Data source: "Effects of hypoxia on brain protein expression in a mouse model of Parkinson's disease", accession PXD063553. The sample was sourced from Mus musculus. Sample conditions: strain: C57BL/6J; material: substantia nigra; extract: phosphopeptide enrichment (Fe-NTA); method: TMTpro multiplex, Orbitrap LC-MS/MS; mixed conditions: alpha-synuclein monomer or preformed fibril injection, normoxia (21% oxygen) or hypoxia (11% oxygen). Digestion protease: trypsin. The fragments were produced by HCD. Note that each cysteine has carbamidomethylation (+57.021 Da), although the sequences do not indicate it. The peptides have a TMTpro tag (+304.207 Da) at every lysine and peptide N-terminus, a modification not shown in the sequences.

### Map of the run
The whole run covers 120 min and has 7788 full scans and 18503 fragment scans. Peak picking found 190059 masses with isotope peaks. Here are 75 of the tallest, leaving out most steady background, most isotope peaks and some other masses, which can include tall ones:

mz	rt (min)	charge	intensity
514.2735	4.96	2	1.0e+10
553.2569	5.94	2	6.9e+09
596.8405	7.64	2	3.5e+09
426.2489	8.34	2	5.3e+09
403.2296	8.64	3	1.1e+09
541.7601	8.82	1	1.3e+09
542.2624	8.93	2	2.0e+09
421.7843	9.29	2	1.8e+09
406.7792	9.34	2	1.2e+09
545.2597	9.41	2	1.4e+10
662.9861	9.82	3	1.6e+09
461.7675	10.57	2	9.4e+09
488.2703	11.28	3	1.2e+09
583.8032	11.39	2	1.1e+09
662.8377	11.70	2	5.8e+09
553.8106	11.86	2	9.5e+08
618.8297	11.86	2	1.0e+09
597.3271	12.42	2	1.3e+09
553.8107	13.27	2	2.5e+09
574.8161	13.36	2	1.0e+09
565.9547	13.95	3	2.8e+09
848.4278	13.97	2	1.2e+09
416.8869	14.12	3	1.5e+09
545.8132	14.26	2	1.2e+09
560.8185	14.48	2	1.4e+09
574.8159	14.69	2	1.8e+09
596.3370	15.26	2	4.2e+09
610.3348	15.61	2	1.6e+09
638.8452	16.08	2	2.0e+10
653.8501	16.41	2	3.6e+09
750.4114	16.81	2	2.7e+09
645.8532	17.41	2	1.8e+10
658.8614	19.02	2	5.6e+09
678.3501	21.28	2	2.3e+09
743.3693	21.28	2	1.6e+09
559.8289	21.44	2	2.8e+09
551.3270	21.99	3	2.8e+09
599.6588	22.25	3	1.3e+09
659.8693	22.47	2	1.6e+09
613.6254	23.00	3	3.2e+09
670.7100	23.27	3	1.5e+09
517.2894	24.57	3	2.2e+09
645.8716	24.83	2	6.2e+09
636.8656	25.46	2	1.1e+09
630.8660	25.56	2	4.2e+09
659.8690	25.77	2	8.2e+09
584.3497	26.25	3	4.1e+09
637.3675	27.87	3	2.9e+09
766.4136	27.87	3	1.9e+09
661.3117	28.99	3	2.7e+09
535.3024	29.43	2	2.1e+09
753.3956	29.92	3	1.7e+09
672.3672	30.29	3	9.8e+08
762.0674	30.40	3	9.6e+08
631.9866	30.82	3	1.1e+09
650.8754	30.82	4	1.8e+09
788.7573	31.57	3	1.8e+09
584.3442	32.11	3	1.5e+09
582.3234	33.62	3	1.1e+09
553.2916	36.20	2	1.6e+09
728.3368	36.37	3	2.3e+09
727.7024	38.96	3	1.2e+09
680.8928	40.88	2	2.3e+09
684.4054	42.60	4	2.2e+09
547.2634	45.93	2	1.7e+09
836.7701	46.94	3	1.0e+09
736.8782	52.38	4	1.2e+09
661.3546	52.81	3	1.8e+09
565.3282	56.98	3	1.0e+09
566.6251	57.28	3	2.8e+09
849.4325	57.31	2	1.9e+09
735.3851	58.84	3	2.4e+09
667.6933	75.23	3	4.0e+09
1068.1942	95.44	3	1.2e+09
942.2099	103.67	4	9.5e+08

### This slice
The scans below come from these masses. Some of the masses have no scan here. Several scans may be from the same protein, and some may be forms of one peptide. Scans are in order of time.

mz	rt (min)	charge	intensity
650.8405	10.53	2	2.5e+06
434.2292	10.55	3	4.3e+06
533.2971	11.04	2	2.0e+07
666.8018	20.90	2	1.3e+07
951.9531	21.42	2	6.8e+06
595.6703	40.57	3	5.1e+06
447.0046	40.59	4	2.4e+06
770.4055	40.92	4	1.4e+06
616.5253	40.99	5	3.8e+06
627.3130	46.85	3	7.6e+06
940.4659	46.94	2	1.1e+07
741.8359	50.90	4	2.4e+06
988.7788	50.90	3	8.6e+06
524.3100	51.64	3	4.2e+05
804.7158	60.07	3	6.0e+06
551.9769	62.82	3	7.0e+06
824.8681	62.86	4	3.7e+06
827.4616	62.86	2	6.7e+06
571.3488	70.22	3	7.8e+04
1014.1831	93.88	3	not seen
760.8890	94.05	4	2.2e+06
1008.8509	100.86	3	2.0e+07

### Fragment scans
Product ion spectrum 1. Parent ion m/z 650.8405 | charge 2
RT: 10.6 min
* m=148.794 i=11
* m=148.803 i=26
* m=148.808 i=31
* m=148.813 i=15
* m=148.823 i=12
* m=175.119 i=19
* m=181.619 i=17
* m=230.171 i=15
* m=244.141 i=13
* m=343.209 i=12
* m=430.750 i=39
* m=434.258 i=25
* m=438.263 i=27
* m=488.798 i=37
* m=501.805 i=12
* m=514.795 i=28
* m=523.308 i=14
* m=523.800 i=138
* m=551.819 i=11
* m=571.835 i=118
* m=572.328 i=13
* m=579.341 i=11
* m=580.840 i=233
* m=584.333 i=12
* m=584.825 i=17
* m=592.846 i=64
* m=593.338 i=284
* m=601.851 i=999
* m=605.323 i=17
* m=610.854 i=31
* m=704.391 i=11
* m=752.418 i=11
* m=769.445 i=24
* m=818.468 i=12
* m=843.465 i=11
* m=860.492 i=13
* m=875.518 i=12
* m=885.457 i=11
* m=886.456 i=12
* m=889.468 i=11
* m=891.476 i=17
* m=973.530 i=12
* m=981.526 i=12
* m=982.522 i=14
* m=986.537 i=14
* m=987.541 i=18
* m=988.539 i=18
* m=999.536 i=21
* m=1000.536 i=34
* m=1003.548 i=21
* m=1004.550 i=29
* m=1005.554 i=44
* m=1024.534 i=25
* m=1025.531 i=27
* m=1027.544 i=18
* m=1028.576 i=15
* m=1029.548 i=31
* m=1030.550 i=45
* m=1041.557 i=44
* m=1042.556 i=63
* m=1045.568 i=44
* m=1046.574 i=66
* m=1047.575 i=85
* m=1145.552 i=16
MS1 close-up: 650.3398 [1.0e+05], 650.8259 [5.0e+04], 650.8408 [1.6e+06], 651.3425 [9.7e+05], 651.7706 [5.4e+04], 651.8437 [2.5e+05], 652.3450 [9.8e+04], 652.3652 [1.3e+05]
What each peak is: y1 at 175.12 | b1 at 434.26 | b3 at 605.32 | b4 at 704.39 | b5 at 860.49 | b5(2+) at 430.75 | y2-98 at 244.14 | y3-98 at 343.21 | y7-98 at 769.45 | b5-17 at 843.47 | b7-98 at 1028.58 | b7-98(2+) at 514.80 | parent-98(2+) at 601.85
Putative IDs:
- EGNVRVS[+79.9663]R (99%)
Protein: Guanine nucleotide-binding protein G(I)/G(S)/G(T) subunit beta-1 (Gnb1, P62874) (or a close relative)

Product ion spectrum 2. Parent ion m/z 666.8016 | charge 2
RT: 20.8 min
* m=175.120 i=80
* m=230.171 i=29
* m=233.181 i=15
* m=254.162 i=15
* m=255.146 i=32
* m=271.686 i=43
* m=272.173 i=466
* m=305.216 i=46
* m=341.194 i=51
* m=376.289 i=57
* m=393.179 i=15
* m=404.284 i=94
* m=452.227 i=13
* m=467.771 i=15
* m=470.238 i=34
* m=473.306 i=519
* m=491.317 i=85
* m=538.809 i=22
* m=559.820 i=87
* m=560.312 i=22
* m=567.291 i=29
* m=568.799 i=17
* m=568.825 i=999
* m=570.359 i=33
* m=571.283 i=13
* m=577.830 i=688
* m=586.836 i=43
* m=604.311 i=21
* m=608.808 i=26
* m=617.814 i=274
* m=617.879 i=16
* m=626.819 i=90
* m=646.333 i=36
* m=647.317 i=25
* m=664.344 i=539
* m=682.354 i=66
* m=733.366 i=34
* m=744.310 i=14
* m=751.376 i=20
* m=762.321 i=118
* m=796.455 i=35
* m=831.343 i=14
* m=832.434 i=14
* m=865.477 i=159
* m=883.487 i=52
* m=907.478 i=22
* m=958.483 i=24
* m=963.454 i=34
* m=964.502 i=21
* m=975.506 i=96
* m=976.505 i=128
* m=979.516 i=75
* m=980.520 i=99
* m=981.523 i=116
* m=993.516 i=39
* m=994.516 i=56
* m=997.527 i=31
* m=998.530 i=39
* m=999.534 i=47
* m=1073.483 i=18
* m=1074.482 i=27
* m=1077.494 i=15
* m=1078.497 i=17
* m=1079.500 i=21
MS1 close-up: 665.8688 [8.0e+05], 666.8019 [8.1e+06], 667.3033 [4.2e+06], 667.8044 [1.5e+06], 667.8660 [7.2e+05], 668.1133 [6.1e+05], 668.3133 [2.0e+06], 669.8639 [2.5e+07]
What each peak is: y1 at 175.12 | y2 at 272.17 | y6 at 762.32 | b1 at 404.28 | b2 at 571.28 | y2-18 at 254.16 | y2-17 at 255.15 | y3-98 at 341.19 | y4-98 at 470.24 | y5-98 at 567.29 | y6-98 at 664.34 | y6-18 at 744.31 | y7-98 at 831.34 | b2-98 at 473.31 | b3-98 at 570.36 | b5-98 at 796.46 | b6-98 at 963.45 | a1 at 376.29 | parent-98(2+) at 617.81 | tag ion at 305.22
Putative IDs:
- VS[+79.9663]PPES[+79.9663]PR (99%)
Protein: Regulating synaptic membrane exocytosis 1 (Rims1, F6VBV0)

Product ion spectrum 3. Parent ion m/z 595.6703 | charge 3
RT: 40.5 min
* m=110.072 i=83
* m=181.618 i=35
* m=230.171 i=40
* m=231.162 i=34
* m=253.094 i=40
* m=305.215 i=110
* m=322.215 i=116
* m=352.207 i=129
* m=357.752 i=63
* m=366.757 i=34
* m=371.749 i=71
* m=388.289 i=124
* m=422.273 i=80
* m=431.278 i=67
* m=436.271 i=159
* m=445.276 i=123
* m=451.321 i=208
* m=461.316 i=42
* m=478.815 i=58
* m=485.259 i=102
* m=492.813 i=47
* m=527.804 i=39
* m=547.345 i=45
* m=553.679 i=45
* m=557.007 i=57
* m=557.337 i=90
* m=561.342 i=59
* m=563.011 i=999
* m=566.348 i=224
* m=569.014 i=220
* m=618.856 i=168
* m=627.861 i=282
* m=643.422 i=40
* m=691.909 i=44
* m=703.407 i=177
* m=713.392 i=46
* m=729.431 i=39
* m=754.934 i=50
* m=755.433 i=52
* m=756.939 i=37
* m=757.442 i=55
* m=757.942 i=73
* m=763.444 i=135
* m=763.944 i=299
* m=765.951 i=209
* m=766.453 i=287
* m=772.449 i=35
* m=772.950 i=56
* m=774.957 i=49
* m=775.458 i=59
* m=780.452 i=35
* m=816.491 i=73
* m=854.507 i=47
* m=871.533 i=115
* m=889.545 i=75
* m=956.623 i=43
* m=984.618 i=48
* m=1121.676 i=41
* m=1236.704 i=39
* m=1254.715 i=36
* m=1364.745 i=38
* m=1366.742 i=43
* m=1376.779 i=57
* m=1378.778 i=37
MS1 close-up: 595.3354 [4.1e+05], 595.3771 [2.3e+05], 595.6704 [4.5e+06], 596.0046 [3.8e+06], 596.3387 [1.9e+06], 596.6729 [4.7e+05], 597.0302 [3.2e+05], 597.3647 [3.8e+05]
What each peak is: y1 at 451.32 | y2 at 566.35 | y3 at 703.41 | y3(2+) at 352.21 | y4 at 816.49 | b1 at 461.32 | b1(2+) at 231.16 | b5(2+) at 485.26 | b3-98 at 643.42 | b3-98(2+) at 322.22 | b4-98(2+) at 371.75 | b5-98 at 871.53 | b5-98(2+) at 436.27 | b6-98 at 984.62 | b6-98(2+) at 492.81 | b7-98 at 1121.68 | b7-98(2+) at 561.34 | b8-98 at 1236.70 | b8-98(2+) at 618.86 | parent-98(3+) at 563.01 | internal-HD at 253.09 | imm(H) at 110.07 | tag ion at 305.22
Putative IDs:
- RLS[+79.9663]VEIHDK (99%)
Protein: Potassium channel subfamily K member 10 (Kcnk10, Q8BUW1)

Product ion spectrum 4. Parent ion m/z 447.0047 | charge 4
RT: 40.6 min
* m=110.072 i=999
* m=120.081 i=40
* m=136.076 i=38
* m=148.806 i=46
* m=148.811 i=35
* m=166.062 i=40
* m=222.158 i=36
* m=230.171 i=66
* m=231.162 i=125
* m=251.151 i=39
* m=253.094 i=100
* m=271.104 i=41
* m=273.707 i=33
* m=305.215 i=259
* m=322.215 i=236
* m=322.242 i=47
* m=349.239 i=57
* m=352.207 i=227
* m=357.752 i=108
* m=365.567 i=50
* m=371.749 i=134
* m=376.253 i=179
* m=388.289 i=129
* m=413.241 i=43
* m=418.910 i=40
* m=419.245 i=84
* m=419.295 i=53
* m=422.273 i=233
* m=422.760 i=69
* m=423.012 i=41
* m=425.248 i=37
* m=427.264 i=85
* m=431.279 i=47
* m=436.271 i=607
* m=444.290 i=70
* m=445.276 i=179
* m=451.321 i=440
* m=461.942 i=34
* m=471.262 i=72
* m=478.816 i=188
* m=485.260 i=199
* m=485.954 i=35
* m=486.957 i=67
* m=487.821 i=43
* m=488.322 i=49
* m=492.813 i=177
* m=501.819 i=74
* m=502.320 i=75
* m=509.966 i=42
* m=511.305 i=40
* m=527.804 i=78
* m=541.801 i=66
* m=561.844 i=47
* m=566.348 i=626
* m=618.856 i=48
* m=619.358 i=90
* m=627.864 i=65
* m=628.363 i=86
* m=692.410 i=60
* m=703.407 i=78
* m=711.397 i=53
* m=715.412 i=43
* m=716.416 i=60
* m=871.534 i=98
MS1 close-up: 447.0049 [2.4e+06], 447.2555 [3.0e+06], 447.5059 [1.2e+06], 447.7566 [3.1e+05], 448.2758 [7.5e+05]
Same neutral mass as scan 3, in a different charge state and at about the same time. Shared peaks include scan 3's b1(2+), b5(2+), y1, y2, y3 and y3(2+).
What each peak is: y1 at 451.32 | y2 at 566.35 | y3 at 703.41 | y3(2+) at 352.21 | b1(2+) at 231.16 | b5(2+) at 485.26 | b6(2+) at 541.80 | b3-98(2+) at 322.22 | b4-98(2+) at 371.75 | b5-98 at 871.53 | b5-98(2+) at 436.27 | b6-98(2+) at 492.81 | b8-98(2+) at 618.86 | internal-IH at 251.15 | internal-HD at 253.09 | imm(H) at 110.07 | tag ion at 305.22
Putative IDs:
- RLS[+79.9663]VEIHDK (99%)
Protein: Potassium channel subfamily K member 10 (Kcnk10, Q8BUW1)

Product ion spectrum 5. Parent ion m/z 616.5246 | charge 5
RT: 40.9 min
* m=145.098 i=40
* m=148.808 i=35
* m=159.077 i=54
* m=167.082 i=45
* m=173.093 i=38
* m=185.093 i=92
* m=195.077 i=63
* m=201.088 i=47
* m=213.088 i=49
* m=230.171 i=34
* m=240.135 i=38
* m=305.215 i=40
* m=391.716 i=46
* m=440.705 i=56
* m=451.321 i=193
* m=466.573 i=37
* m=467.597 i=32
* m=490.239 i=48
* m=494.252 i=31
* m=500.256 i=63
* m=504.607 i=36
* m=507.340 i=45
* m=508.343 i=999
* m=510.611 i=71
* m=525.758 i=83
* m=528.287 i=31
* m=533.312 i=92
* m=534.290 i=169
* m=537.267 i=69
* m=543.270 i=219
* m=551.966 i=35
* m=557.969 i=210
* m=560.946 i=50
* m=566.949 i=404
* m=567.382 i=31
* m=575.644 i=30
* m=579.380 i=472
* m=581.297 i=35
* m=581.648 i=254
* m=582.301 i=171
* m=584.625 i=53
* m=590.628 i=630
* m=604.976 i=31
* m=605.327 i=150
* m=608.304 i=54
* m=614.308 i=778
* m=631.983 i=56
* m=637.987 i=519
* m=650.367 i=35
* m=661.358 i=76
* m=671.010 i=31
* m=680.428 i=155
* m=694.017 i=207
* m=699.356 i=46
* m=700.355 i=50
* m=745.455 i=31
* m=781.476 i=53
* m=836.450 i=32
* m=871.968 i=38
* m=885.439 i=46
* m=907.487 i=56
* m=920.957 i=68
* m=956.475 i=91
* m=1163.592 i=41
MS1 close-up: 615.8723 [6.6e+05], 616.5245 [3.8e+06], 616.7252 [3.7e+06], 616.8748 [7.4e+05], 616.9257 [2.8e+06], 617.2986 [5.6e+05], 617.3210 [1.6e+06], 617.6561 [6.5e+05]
What each peak is: y1 at 451.32 | y2 at 508.34 | y3 at 579.38 | y4 at 680.43 | y5 at 781.48 | b4(2+) at 440.71 | b5(2+) at 490.24 | b6(2+) at 525.76 | b7 at 1163.59 | b7(2+) at 582.30 | b9(2+) at 699.36 | b9(3+) at 466.57 | b10(3+) at 500.26 | b11(3+) at 543.27 | b12(3+) at 566.95 | b13(2+) at 885.44 | b13(3+) at 590.63 | b14(2+) at 920.96 | b14(3+) at 614.31 | b15(2+) at 956.48 | b15(3+) at 637.99 | b16(3+) at 671.01 | b4-98(2+) at 391.72 | b7-98(2+) at 533.31 | b9-98(2+) at 650.37 | b13-98(2+) at 836.45 | b14-98(2+) at 871.97 | b15-98(2+) at 907.49 | internal-TA-28 at 145.10 | internal-SA at 159.08 | internal-TA at 173.09 | internal-EA at 201.09 | tag ion at 305.22
Putative IDs:
- RHS[+79.9663]DVALPHTEAAAAVSAETTAGK (99%)
Protein: Regulating synaptic membrane exocytosis 1 (Rims1, F6VBV0)

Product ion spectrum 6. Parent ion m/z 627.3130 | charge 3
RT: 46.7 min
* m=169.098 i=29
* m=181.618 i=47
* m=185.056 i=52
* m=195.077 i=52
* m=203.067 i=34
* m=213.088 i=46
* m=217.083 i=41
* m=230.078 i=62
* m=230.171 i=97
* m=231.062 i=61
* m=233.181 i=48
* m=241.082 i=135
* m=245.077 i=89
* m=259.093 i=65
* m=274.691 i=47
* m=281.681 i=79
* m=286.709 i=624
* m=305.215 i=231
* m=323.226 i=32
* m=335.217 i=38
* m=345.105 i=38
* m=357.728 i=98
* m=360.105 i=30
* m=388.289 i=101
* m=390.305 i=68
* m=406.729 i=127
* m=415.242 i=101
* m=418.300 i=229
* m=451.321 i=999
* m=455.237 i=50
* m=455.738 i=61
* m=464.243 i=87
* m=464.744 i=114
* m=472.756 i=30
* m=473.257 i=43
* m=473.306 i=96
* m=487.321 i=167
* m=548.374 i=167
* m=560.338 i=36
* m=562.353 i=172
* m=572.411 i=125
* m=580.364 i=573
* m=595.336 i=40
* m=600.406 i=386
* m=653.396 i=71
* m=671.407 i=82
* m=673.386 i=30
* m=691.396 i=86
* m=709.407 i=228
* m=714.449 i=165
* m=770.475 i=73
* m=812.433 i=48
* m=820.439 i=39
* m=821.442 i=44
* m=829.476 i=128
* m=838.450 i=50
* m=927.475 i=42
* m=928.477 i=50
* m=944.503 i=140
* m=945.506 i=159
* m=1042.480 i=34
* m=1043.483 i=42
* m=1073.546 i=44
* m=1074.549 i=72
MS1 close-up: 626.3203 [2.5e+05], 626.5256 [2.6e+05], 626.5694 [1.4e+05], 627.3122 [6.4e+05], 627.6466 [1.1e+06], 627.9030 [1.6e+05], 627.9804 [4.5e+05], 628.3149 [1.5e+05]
What each peak is: y1 at 451.32 | y2 at 580.36 | y3 at 709.41 | y4 at 838.45 | b1 at 418.30 | b4 at 812.43 | b6 at 1042.48 | y2-18 at 562.35 | y2-18(2+) at 281.68 | y3-18 at 691.40 | y4-18 at 820.44 | b2-98 at 487.32 | b3-98 at 600.41 | b4-98 at 714.45 | b5-98 at 829.48 | b6-98 at 944.50 | b7-98 at 1073.55 | a1 at 390.31 | internal-DD-28 at 203.07 | internal-DE-28 at 217.08 | internal-ND at 230.08 | internal-DD at 231.06 | internal-EE-18 at 241.08 | internal-DE at 245.08 | internal-EE at 259.09 | internal-NDD at 345.11 | internal-DDE at 360.11 | tag ion at 305.22 | b6-98 isotope at 945.51 | b6 isotope at 1043.48
Putative IDs:
- IS[+79.9663]LNDDEEEK (99%)
Protein: Adhesion G protein-coupled receptor B3 (Adgrb3, Q80ZF8)

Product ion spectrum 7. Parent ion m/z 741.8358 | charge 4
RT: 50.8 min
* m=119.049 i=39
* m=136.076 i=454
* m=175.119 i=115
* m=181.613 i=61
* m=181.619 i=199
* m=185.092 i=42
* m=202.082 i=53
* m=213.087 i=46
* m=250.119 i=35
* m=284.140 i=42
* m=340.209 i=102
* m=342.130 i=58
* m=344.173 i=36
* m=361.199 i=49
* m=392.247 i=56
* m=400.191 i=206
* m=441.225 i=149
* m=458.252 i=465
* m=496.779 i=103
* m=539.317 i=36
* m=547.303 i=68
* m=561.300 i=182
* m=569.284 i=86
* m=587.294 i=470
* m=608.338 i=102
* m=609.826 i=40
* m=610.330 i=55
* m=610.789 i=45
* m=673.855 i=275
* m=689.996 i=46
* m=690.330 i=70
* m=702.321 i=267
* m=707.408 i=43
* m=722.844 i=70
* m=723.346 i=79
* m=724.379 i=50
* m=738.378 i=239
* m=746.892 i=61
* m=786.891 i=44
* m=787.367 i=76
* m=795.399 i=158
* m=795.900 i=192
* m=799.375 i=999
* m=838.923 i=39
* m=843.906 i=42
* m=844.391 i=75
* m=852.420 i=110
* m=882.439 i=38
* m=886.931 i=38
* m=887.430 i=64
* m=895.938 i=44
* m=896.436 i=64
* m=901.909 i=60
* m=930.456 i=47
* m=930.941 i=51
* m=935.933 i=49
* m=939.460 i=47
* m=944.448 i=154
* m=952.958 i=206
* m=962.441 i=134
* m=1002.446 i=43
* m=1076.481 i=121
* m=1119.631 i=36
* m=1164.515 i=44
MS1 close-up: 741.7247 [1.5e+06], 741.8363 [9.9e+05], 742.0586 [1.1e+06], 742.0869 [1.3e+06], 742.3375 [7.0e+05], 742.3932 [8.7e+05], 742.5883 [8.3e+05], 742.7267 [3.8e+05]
What each peak is: y1 at 175.12 | y2 at 361.20 | y3 at 458.25 | y4 at 587.29 | y5 at 702.32 | y6 at 799.38 | y6(2+) at 400.19 | y7 at 962.44 | y8 at 1076.48 | b1 at 392.25 | b2 at 539.32 | b9(2+) at 722.84 | b10(2+) at 787.37 | b11(2+) at 844.39 | y2-17 at 344.17 | y3-17 at 441.23 | y4-18 at 569.28 | y19-98(2+) at 1164.52 | b3-98 at 608.34 | b4-98 at 707.41 | b6-98(2+) at 496.78 | b7-98(2+) at 561.30 | b8-98(2+) at 609.83 | b9-98(2+) at 673.86 | b10-98(2+) at 738.38 | b11-98(2+) at 795.40 | b12-98(2+) at 852.42 | b13-98(2+) at 895.94 | b14-98(2+) at 952.96 | internal-PD-28 at 185.09 | internal-NS at 202.08 | internal-PD at 213.09 | internal-PW at 284.14 | internal-PDE at 342.13 | imm(Y) at 136.08 | b8-98(2+) isotope at 610.33 | b9(2+) isotope at 723.35 | b11-98(2+) isotope at 795.90 | b13-98(2+) isotope at 896.44
Putative IDs:
- SFS[+79.9663]VEREPQENNSNYPDEPWR (98%)
Protein: RalBP1-associated Eps domain-containing protein 2 (Reps2, Q80XA6)

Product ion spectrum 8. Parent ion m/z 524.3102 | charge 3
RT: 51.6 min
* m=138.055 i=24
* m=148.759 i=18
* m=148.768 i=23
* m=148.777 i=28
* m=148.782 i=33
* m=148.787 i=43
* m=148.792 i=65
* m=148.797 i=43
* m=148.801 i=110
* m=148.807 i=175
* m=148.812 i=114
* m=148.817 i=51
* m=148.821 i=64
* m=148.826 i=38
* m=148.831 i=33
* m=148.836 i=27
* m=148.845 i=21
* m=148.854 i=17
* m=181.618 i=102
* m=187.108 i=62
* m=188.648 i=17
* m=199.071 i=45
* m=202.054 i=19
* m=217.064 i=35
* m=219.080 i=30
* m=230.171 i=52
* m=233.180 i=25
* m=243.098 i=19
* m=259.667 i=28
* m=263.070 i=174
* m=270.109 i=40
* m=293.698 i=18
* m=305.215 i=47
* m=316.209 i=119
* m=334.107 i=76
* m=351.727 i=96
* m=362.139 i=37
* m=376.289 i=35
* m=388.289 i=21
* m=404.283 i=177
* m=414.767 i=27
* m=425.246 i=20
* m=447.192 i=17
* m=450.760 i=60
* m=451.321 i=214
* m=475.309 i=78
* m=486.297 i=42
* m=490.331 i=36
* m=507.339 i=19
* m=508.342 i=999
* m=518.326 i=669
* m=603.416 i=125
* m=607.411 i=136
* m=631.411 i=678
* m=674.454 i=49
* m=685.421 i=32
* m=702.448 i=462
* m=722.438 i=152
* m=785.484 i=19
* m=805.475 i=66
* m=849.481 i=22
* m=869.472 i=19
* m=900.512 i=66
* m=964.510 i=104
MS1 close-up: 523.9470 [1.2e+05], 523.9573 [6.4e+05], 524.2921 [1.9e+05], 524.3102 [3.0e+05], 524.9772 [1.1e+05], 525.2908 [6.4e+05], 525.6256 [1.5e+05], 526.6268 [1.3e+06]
What each peak is: y1 at 451.32 | y2 at 508.34 | y3 at 607.41 | y4 at 722.44 | y5 at 869.47 | b1 at 404.28 | b2 at 518.33 | b3 at 631.41 | b4 at 702.45 | b5 at 849.48 | b6 at 964.51 | y5-64 at 805.48 | b4-17 at 685.42 | b5-64 at 785.48 | b6-64 at 900.51 | a1 at 376.29 | a2 at 490.33 | a3 at 603.42 | a4 at 674.45 | internal-AM[+15.9949] at 219.08 | internal-M[+15.9949]D at 263.07 | internal-AM[+15.9949]D at 334.11 | internal-M[+15.9949]DV at 362.14 | internal-LAM[+15.9949]D at 447.19 | tag ion at 305.22
Putative IDs:
- VNLAM[+15.9949]DVGK (99%)
Protein: Pyruvate kinase PKM (Pkm, P52480)

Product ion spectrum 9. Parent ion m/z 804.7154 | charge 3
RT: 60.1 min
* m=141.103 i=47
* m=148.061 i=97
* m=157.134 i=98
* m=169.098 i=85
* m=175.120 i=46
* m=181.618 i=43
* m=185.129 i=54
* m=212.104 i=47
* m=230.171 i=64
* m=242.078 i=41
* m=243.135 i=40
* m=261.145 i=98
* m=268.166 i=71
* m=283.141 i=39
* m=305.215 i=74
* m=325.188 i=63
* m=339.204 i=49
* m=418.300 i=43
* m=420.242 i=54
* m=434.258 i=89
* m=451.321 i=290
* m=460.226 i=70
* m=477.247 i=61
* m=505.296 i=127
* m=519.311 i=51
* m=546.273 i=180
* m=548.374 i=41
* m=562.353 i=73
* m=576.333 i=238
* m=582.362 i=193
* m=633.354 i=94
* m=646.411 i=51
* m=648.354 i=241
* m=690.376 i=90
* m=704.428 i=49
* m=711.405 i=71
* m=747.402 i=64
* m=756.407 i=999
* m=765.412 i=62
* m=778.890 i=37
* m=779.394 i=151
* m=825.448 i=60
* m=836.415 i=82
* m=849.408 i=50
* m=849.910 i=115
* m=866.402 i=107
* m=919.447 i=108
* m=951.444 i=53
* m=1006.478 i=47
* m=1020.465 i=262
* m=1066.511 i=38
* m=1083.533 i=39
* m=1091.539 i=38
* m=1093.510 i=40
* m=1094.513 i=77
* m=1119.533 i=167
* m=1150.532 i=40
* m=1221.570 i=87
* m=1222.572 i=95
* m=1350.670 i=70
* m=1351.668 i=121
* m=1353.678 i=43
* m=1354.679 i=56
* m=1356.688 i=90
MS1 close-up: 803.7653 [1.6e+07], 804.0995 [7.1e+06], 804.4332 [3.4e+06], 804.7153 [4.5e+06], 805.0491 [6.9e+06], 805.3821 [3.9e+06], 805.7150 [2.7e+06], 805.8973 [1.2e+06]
What each peak is: y1 at 148.06 | y2 at 261.15 | b1 at 434.26 | b2 at 505.30 | b3 at 576.33 | b4 at 633.35 | b5 at 690.38 | b7 at 919.45 | b8 at 1006.48 | b9 at 1093.51 | b10 at 1150.53 | b11 at 1221.57 | y2-18 at 243.14 | tag ion at 305.22 | b11 isotope at 1222.57
Putative IDs:
- EAAGGNDSSGATS[+79.9663]PINPAVALE (90%)
- EAAGGNDSSGAT[+79.9663]SPINPAVALE (5%)
The site of the modification is ambiguous.
Protein: Neural cell adhesion molecule L1 (L1cam, P11627)

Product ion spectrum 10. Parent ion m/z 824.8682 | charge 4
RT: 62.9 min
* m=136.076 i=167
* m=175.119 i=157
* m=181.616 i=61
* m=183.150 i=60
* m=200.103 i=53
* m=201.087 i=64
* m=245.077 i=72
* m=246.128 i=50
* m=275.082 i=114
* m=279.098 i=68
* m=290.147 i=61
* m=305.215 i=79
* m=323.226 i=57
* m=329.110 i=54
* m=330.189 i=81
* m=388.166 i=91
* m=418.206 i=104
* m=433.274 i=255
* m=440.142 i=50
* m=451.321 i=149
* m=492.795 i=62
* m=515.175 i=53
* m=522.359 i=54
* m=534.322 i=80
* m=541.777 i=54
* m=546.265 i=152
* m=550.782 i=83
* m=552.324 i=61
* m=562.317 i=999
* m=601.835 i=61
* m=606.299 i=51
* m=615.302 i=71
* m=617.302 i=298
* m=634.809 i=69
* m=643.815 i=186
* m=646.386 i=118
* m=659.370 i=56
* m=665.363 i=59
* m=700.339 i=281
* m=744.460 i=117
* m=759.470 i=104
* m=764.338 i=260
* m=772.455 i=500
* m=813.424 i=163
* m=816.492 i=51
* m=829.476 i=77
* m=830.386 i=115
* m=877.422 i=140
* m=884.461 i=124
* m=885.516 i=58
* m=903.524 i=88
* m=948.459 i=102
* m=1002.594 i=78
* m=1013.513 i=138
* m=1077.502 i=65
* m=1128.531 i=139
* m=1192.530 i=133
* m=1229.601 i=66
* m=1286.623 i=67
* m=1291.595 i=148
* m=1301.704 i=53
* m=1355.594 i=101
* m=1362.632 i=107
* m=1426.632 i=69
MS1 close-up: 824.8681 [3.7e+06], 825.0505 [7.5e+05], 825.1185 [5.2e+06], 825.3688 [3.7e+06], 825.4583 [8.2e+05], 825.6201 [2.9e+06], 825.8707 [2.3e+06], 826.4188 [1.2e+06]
What each peak is: y1 at 175.12 | y2 at 290.15 | y3 at 418.21 | y4 at 546.27 | y5 at 617.30 | y6 at 764.34 | y7 at 877.42 | y8 at 948.46 | y9 at 1077.50 | y10 at 1192.53 | y11 at 1355.59 | y12 at 1426.63 | b1 at 433.27 | b2 at 562.32 | b3 at 659.37 | b4 at 772.46 | b5 at 829.48 | y6-64 at 700.34 | y7-64 at 813.42 | y8-64 at 884.46 | y10-64 at 1128.53 | y11-64 at 1291.60 | y12-64 at 1362.63 | b9-98 at 1229.60 | b10-98 at 1286.62 | a2 at 534.32 | a4 at 744.46 | internal-AQ at 200.10 | internal-EA at 201.09 | internal-DE at 245.08 | internal-NC at 275.08 | internal-YD at 279.10 | internal-NCL at 388.17 | imm(Y) at 136.08 | tag ion at 305.22
Putative IDs:
- QEPLGS[+79.9663]DSEGVNCLAYDEAIM[+15.9949]AQQDR (80%)
- QEPLGSDS[+79.9663]EGVNCLAYDEAIM[+15.9949]AQQDR (20%)
The site of the modification is ambiguous.
Protein: Ubiquitin thioesterase OTUB1 (Otub1, Q7TQI3)

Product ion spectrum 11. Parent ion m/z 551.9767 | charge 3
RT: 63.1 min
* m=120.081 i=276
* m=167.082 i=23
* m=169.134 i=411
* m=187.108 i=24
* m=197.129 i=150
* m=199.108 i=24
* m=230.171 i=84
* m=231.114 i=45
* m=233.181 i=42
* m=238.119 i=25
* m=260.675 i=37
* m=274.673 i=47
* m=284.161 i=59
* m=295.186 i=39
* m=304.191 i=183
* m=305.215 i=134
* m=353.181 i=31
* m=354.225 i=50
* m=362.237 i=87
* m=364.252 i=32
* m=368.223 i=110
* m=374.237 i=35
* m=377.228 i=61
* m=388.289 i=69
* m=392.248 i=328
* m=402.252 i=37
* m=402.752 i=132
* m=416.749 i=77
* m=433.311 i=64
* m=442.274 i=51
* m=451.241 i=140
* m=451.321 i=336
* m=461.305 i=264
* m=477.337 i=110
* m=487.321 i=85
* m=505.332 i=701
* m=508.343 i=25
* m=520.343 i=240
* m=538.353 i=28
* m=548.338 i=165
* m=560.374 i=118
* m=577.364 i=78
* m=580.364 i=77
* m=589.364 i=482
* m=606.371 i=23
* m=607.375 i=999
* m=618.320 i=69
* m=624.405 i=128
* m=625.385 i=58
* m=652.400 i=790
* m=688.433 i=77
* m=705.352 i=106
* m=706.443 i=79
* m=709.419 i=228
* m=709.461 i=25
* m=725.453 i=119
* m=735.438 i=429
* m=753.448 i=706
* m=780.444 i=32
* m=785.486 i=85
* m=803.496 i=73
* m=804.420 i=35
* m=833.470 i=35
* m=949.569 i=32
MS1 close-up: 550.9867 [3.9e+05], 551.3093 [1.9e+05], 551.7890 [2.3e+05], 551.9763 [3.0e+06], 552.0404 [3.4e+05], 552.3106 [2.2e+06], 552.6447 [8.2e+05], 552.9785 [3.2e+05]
What each peak is: y1 at 451.32 | y2 at 618.32 | y3 at 705.35 | y3(2+) at 353.18 | y4 at 804.42 | y5(2+) at 451.24 | b1 at 392.25 | b2 at 505.33 | b3 at 652.40 | b4 at 753.45 | b6 at 949.57 | y1-18 at 433.31 | y2-98 at 520.34 | y2-98(2+) at 260.68 | y3-98 at 607.38 | y3-98(2+) at 304.19 | y4-98 at 706.44 | y5-98 at 803.50 | y5-98(2+) at 402.25 | b2-18 at 487.32 | b4-18 at 735.44 | a1 at 364.25 | a2 at 477.34 | a3 at 624.41 | a4 at 725.45 | internal-PV-28 at 169.13 | internal-VS at 187.11 | internal-PV at 197.13 | internal-TP at 199.11 | internal-PVS at 284.16 | imm(F) at 120.08 | tag ion at 305.22
Putative IDs:
- SIFTPVSS[+79.9663]K (99%)
Protein: Adhesion G protein-coupled receptor B3 (Adgrb3, Q80ZF8)

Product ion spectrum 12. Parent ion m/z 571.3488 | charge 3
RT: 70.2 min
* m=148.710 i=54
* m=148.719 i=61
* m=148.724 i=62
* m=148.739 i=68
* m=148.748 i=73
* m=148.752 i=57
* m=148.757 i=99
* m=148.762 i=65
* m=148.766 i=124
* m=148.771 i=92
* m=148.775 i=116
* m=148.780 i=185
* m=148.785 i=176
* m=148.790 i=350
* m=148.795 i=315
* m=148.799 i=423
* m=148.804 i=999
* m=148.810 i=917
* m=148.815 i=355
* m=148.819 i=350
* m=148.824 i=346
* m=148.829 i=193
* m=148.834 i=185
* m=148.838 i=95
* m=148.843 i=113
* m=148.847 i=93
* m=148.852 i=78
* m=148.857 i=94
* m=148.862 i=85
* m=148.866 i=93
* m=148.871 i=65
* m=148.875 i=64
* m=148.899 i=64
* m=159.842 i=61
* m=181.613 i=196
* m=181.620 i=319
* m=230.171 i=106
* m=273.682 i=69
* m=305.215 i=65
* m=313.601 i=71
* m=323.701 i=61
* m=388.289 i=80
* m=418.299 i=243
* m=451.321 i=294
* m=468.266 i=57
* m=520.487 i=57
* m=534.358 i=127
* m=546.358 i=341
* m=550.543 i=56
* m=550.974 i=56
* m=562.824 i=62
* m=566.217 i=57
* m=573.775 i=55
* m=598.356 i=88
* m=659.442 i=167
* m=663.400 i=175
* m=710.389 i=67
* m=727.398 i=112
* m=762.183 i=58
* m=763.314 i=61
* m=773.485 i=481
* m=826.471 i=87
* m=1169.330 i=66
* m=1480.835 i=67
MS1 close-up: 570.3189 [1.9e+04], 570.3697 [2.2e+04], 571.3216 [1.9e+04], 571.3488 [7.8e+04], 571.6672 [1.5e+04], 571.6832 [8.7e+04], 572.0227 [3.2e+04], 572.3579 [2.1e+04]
What each peak is: y1 at 451.32 | y2 at 598.36 | y3 at 727.40 | y4 at 826.47 | b1 at 418.30 | b2 at 546.36 | b3 at 659.44 | b4 at 773.49 | y2-64 at 534.36 | y3-64 at 663.40 | tag ion at 305.22
Putative IDs:
- LQLNIVEM[+15.9949]K (99%)
Protein: N(G),N(G)-dimethylarginine dimethylaminohydrolase 1 (Ddah1, Q9CWS0)

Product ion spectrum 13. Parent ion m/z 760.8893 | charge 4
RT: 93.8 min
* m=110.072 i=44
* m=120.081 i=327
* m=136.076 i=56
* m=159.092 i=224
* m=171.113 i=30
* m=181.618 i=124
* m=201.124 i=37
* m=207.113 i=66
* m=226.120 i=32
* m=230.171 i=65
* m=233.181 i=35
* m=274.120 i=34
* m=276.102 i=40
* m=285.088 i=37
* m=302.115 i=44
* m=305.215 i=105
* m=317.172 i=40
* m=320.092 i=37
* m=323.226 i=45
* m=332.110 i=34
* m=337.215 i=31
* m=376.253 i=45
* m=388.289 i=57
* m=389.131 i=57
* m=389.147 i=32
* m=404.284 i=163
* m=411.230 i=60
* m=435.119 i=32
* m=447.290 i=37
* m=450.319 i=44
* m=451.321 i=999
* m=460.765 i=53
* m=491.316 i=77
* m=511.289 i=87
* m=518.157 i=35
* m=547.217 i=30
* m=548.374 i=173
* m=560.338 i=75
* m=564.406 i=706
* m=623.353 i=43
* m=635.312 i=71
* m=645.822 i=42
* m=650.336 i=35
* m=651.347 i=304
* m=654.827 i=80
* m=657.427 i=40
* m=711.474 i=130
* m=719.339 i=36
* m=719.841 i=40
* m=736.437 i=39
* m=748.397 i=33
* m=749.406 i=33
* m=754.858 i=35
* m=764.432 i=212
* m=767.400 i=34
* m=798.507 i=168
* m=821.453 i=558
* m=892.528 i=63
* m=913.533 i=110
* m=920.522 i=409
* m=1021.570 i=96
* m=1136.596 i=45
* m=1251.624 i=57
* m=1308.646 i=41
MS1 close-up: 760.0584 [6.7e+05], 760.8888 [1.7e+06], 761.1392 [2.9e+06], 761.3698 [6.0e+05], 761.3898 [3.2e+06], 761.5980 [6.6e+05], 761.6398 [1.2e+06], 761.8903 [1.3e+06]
What each peak is: y1 at 451.32 | y2 at 564.41 | y3 at 711.47 | y4 at 798.51 | y5 at 913.53 | b1 at 404.28 | b2 at 491.32 | b3 at 651.35 | b4 at 764.43 | b5 at 821.45 | b6 at 920.52 | b7 at 1021.57 | b8 at 1136.60 | b9 at 1251.62 | b10 at 1308.65 | y11-17(2+) at 749.41 | a3 at 623.35 | a4 at 736.44 | a6 at 892.53 | internal-LG at 171.11 | internal-VT at 201.12 | internal-SW at 274.12 | internal-GM[+15.9949]A at 276.10 | internal-WD at 302.12 | internal-DGM[+15.9949] at 320.09 | internal-TDD at 332.11 | internal-TDDG at 389.13 | internal-SWD at 389.15 | internal-DDGM[+15.9949] at 435.12 | imm(F) at 120.08 | imm(W) at 159.09 | tag ion at 305.22
Putative IDs:
- VSCLGVTDDGM[+15.9949]AVATGSWDSFLK (98%)
Protein: Guanine nucleotide-binding protein G(I)/G(S)/G(T) subunit beta-1 (Gnb1, P62874) (or a close relative)

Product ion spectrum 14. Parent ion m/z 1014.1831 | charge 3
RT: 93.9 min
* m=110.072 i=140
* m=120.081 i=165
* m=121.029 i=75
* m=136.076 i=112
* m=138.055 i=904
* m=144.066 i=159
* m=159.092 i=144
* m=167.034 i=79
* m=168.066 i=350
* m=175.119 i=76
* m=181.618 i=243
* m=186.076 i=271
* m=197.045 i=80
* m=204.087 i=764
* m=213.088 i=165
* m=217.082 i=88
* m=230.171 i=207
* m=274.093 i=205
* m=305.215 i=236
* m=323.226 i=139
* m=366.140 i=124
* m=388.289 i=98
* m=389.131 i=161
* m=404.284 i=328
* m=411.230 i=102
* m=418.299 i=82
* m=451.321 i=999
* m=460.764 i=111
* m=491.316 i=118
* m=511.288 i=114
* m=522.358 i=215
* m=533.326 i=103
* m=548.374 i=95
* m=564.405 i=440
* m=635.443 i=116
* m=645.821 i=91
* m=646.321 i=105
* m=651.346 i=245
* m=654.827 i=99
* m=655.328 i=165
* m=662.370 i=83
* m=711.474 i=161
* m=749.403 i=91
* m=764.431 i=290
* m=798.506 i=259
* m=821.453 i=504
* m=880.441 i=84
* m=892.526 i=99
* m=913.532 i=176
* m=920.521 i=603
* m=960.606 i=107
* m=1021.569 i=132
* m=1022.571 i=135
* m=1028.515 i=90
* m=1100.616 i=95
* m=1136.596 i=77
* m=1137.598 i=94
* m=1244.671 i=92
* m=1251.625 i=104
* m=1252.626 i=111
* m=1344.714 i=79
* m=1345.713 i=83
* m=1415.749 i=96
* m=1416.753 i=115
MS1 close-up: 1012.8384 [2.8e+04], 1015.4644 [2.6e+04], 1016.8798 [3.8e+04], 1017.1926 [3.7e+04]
The same neutral mass as scan 13, in a different charge state and at about the same time. Recurring here: scan 13's b7, b8, b9, y1, y2, y3, y4 and y5.
What each peak is: y1 at 451.32 | y2 at 564.41 | y3 at 711.47 | y4 at 798.51 | y5 at 913.53 | y9 at 1344.71 | y10 at 1415.75 | b1 at 404.28 | b2 at 491.32 | b3 at 651.35 | b4 at 764.43 | b5 at 821.45 | b6 at 920.52 | b7 at 1021.57 | b8 at 1136.60 | b9 at 1251.63 | y11-17(2+) at 749.40 | a6 at 892.53 | internal-TD at 217.08 | internal-TDDG at 389.13 | imm(F) at 120.08 | imm(W) at 159.09 | tag ion at 305.22 | b7 isotope at 1022.57 | b8 isotope at 1137.60 | b9 isotope at 1252.63 | y9 isotope at 1345.71 | y10 isotope at 1416.75
Putative IDs:
- VSCLGVTDDGM[+15.9949]AVATGSWDSFLK (99%)
Protein: Guanine nucleotide-binding protein G(I)/G(S)/G(T) subunit beta-1 (Gnb1, P62874) (or a close relative)

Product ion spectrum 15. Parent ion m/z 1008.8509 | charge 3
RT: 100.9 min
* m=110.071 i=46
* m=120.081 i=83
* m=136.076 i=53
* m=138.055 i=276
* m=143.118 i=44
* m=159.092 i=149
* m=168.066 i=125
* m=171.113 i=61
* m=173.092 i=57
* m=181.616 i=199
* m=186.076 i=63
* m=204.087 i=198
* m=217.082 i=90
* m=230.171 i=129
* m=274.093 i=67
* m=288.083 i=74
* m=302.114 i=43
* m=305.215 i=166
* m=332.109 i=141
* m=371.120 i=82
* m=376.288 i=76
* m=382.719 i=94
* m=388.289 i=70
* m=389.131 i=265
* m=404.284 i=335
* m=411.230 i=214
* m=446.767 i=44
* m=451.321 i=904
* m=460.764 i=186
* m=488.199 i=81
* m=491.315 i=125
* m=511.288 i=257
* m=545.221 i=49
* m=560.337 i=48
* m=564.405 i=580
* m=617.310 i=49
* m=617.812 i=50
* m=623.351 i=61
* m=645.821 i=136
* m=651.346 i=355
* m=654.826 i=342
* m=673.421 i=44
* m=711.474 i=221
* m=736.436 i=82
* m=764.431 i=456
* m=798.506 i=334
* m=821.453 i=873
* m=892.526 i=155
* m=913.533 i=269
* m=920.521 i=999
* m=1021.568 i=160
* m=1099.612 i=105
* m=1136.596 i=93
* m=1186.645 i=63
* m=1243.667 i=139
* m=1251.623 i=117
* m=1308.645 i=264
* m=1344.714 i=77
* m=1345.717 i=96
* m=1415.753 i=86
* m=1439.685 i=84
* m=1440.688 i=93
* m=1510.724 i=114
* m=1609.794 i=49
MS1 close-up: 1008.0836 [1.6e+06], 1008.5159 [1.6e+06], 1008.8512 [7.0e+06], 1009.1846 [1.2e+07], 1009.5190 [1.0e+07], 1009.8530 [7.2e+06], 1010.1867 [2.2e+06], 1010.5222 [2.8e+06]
Relative to scan 14, the neutral mass is about 16.00 Da lighter. Recurring here: scan 14's b9, y1, y2, y3, y4, y5, y9 and y10.
What each peak is: y1 at 451.32 | y2 at 564.41 | y3 at 711.47 | y4 at 798.51 | y5 at 913.53 | y6 at 1099.61 | y7 at 1186.65 | y8 at 1243.67 | y9 at 1344.71 | y10 at 1415.75 | b1 at 404.28 | b2 at 491.32 | b3 at 651.35 | b4 at 764.43 | b5 at 821.45 | b6 at 920.52 | b7 at 1021.57 | b8 at 1136.60 | b9 at 1251.62 | b10 at 1308.65 | b11 at 1439.69 | b12 at 1510.72 | b13 at 1609.79 | a1 at 376.29 | a3 at 623.35 | a4 at 736.44 | a6 at 892.53 | internal-LG-28 at 143.12 | internal-LG at 171.11 | internal-AT at 173.09 | internal-TD at 217.08 | internal-DDG at 288.08 | internal-WD at 302.11 | internal-TDD at 332.11 | internal-TDDG at 389.13 | imm(F) at 120.08 | imm(W) at 159.09 | tag ion at 305.22 | y9 isotope at 1345.72 | b11 isotope at 1440.69
Putative IDs:
- VSCLGVTDDGMAVATGSWDSFLK (99%)
Protein: Guanine nucleotide-binding protein G(I)/G(S)/G(T) subunit beta-1 (Gnb1, P62874) (or a close relative)

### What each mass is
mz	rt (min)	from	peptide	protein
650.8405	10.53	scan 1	EGNVRVS[+79.9663]R	Gnb1 (or a close relative)
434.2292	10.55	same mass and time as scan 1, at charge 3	EGNVRVS[+79.9663]R	Gnb1 (or a close relative)
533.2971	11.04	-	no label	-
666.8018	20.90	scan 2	VS[+79.9663]PPES[+79.9663]PR	Rims1
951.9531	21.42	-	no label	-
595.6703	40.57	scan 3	RLS[+79.9663]VEIHDK	Kcnk10
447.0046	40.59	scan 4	RLS[+79.9663]VEIHDK	Kcnk10
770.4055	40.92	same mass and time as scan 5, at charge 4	RHS[+79.9663]DVALPHTEAAAAVSAETTAGK	Rims1
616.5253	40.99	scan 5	RHS[+79.9663]DVALPHTEAAAAVSAETTAGK	Rims1
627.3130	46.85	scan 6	IS[+79.9663]LNDDEEEK	Adgrb3
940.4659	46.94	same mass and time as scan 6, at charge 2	IS[+79.9663]LNDDEEEK	Adgrb3
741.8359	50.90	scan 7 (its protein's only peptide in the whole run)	SFS[+79.9663]VEREPQENNSNYPDEPWR	Reps2 (rests on one peptide)
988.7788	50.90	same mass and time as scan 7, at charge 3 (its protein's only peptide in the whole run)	SFS[+79.9663]VEREPQENNSNYPDEPWR	Reps2 (rests on one peptide)
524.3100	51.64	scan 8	VNLAM[+15.9949]DVGK	Pkm
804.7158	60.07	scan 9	EAAGGNDSSGATS[+79.9663]PINPAVALE (site uncertain)	L1cam
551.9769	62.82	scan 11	SIFTPVSS[+79.9663]K	Adgrb3
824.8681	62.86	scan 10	QEPLGS[+79.9663]DSEGVNCLAYDEAIM[+15.9949]AQQDR (site uncertain)	Otub1
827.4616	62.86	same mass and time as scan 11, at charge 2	SIFTPVSS[+79.9663]K	Adgrb3
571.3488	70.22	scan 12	LQLNIVEM[+15.9949]K	Ddah1
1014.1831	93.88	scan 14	VSCLGVTDDGM[+15.9949]AVATGSWDSFLK	Gnb1 (or a close relative)
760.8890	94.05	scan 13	VSCLGVTDDGM[+15.9949]AVATGSWDSFLK	Gnb1 (or a close relative)
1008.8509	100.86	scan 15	VSCLGVTDDGMAVATGSWDSFLK	Gnb1 (or a close relative)

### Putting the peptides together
- Scans 1, 13, 14 and 15: 2 peptides of Guanine nucleotide-binding protein G(I)/G(S)/G(T) subunit beta-1 (Gnb1, P62874). These scans cover residues 130-137 and 315-337 of its 340 residues. Each could also come from a close relative.
- Scans 2 and 5: 2 peptides of Regulating synaptic membrane exocytosis 1 (Rims1, F6VBV0). These scans cover residues 411-434 and 442-449 of its 1666 residues.
- Scans 6 and 11: 2 peptides of Adhesion G protein-coupled receptor B3 (Adgrb3, Q80ZF8). These scans cover residues 744-752 and 1219-1228 of its 1522 residues.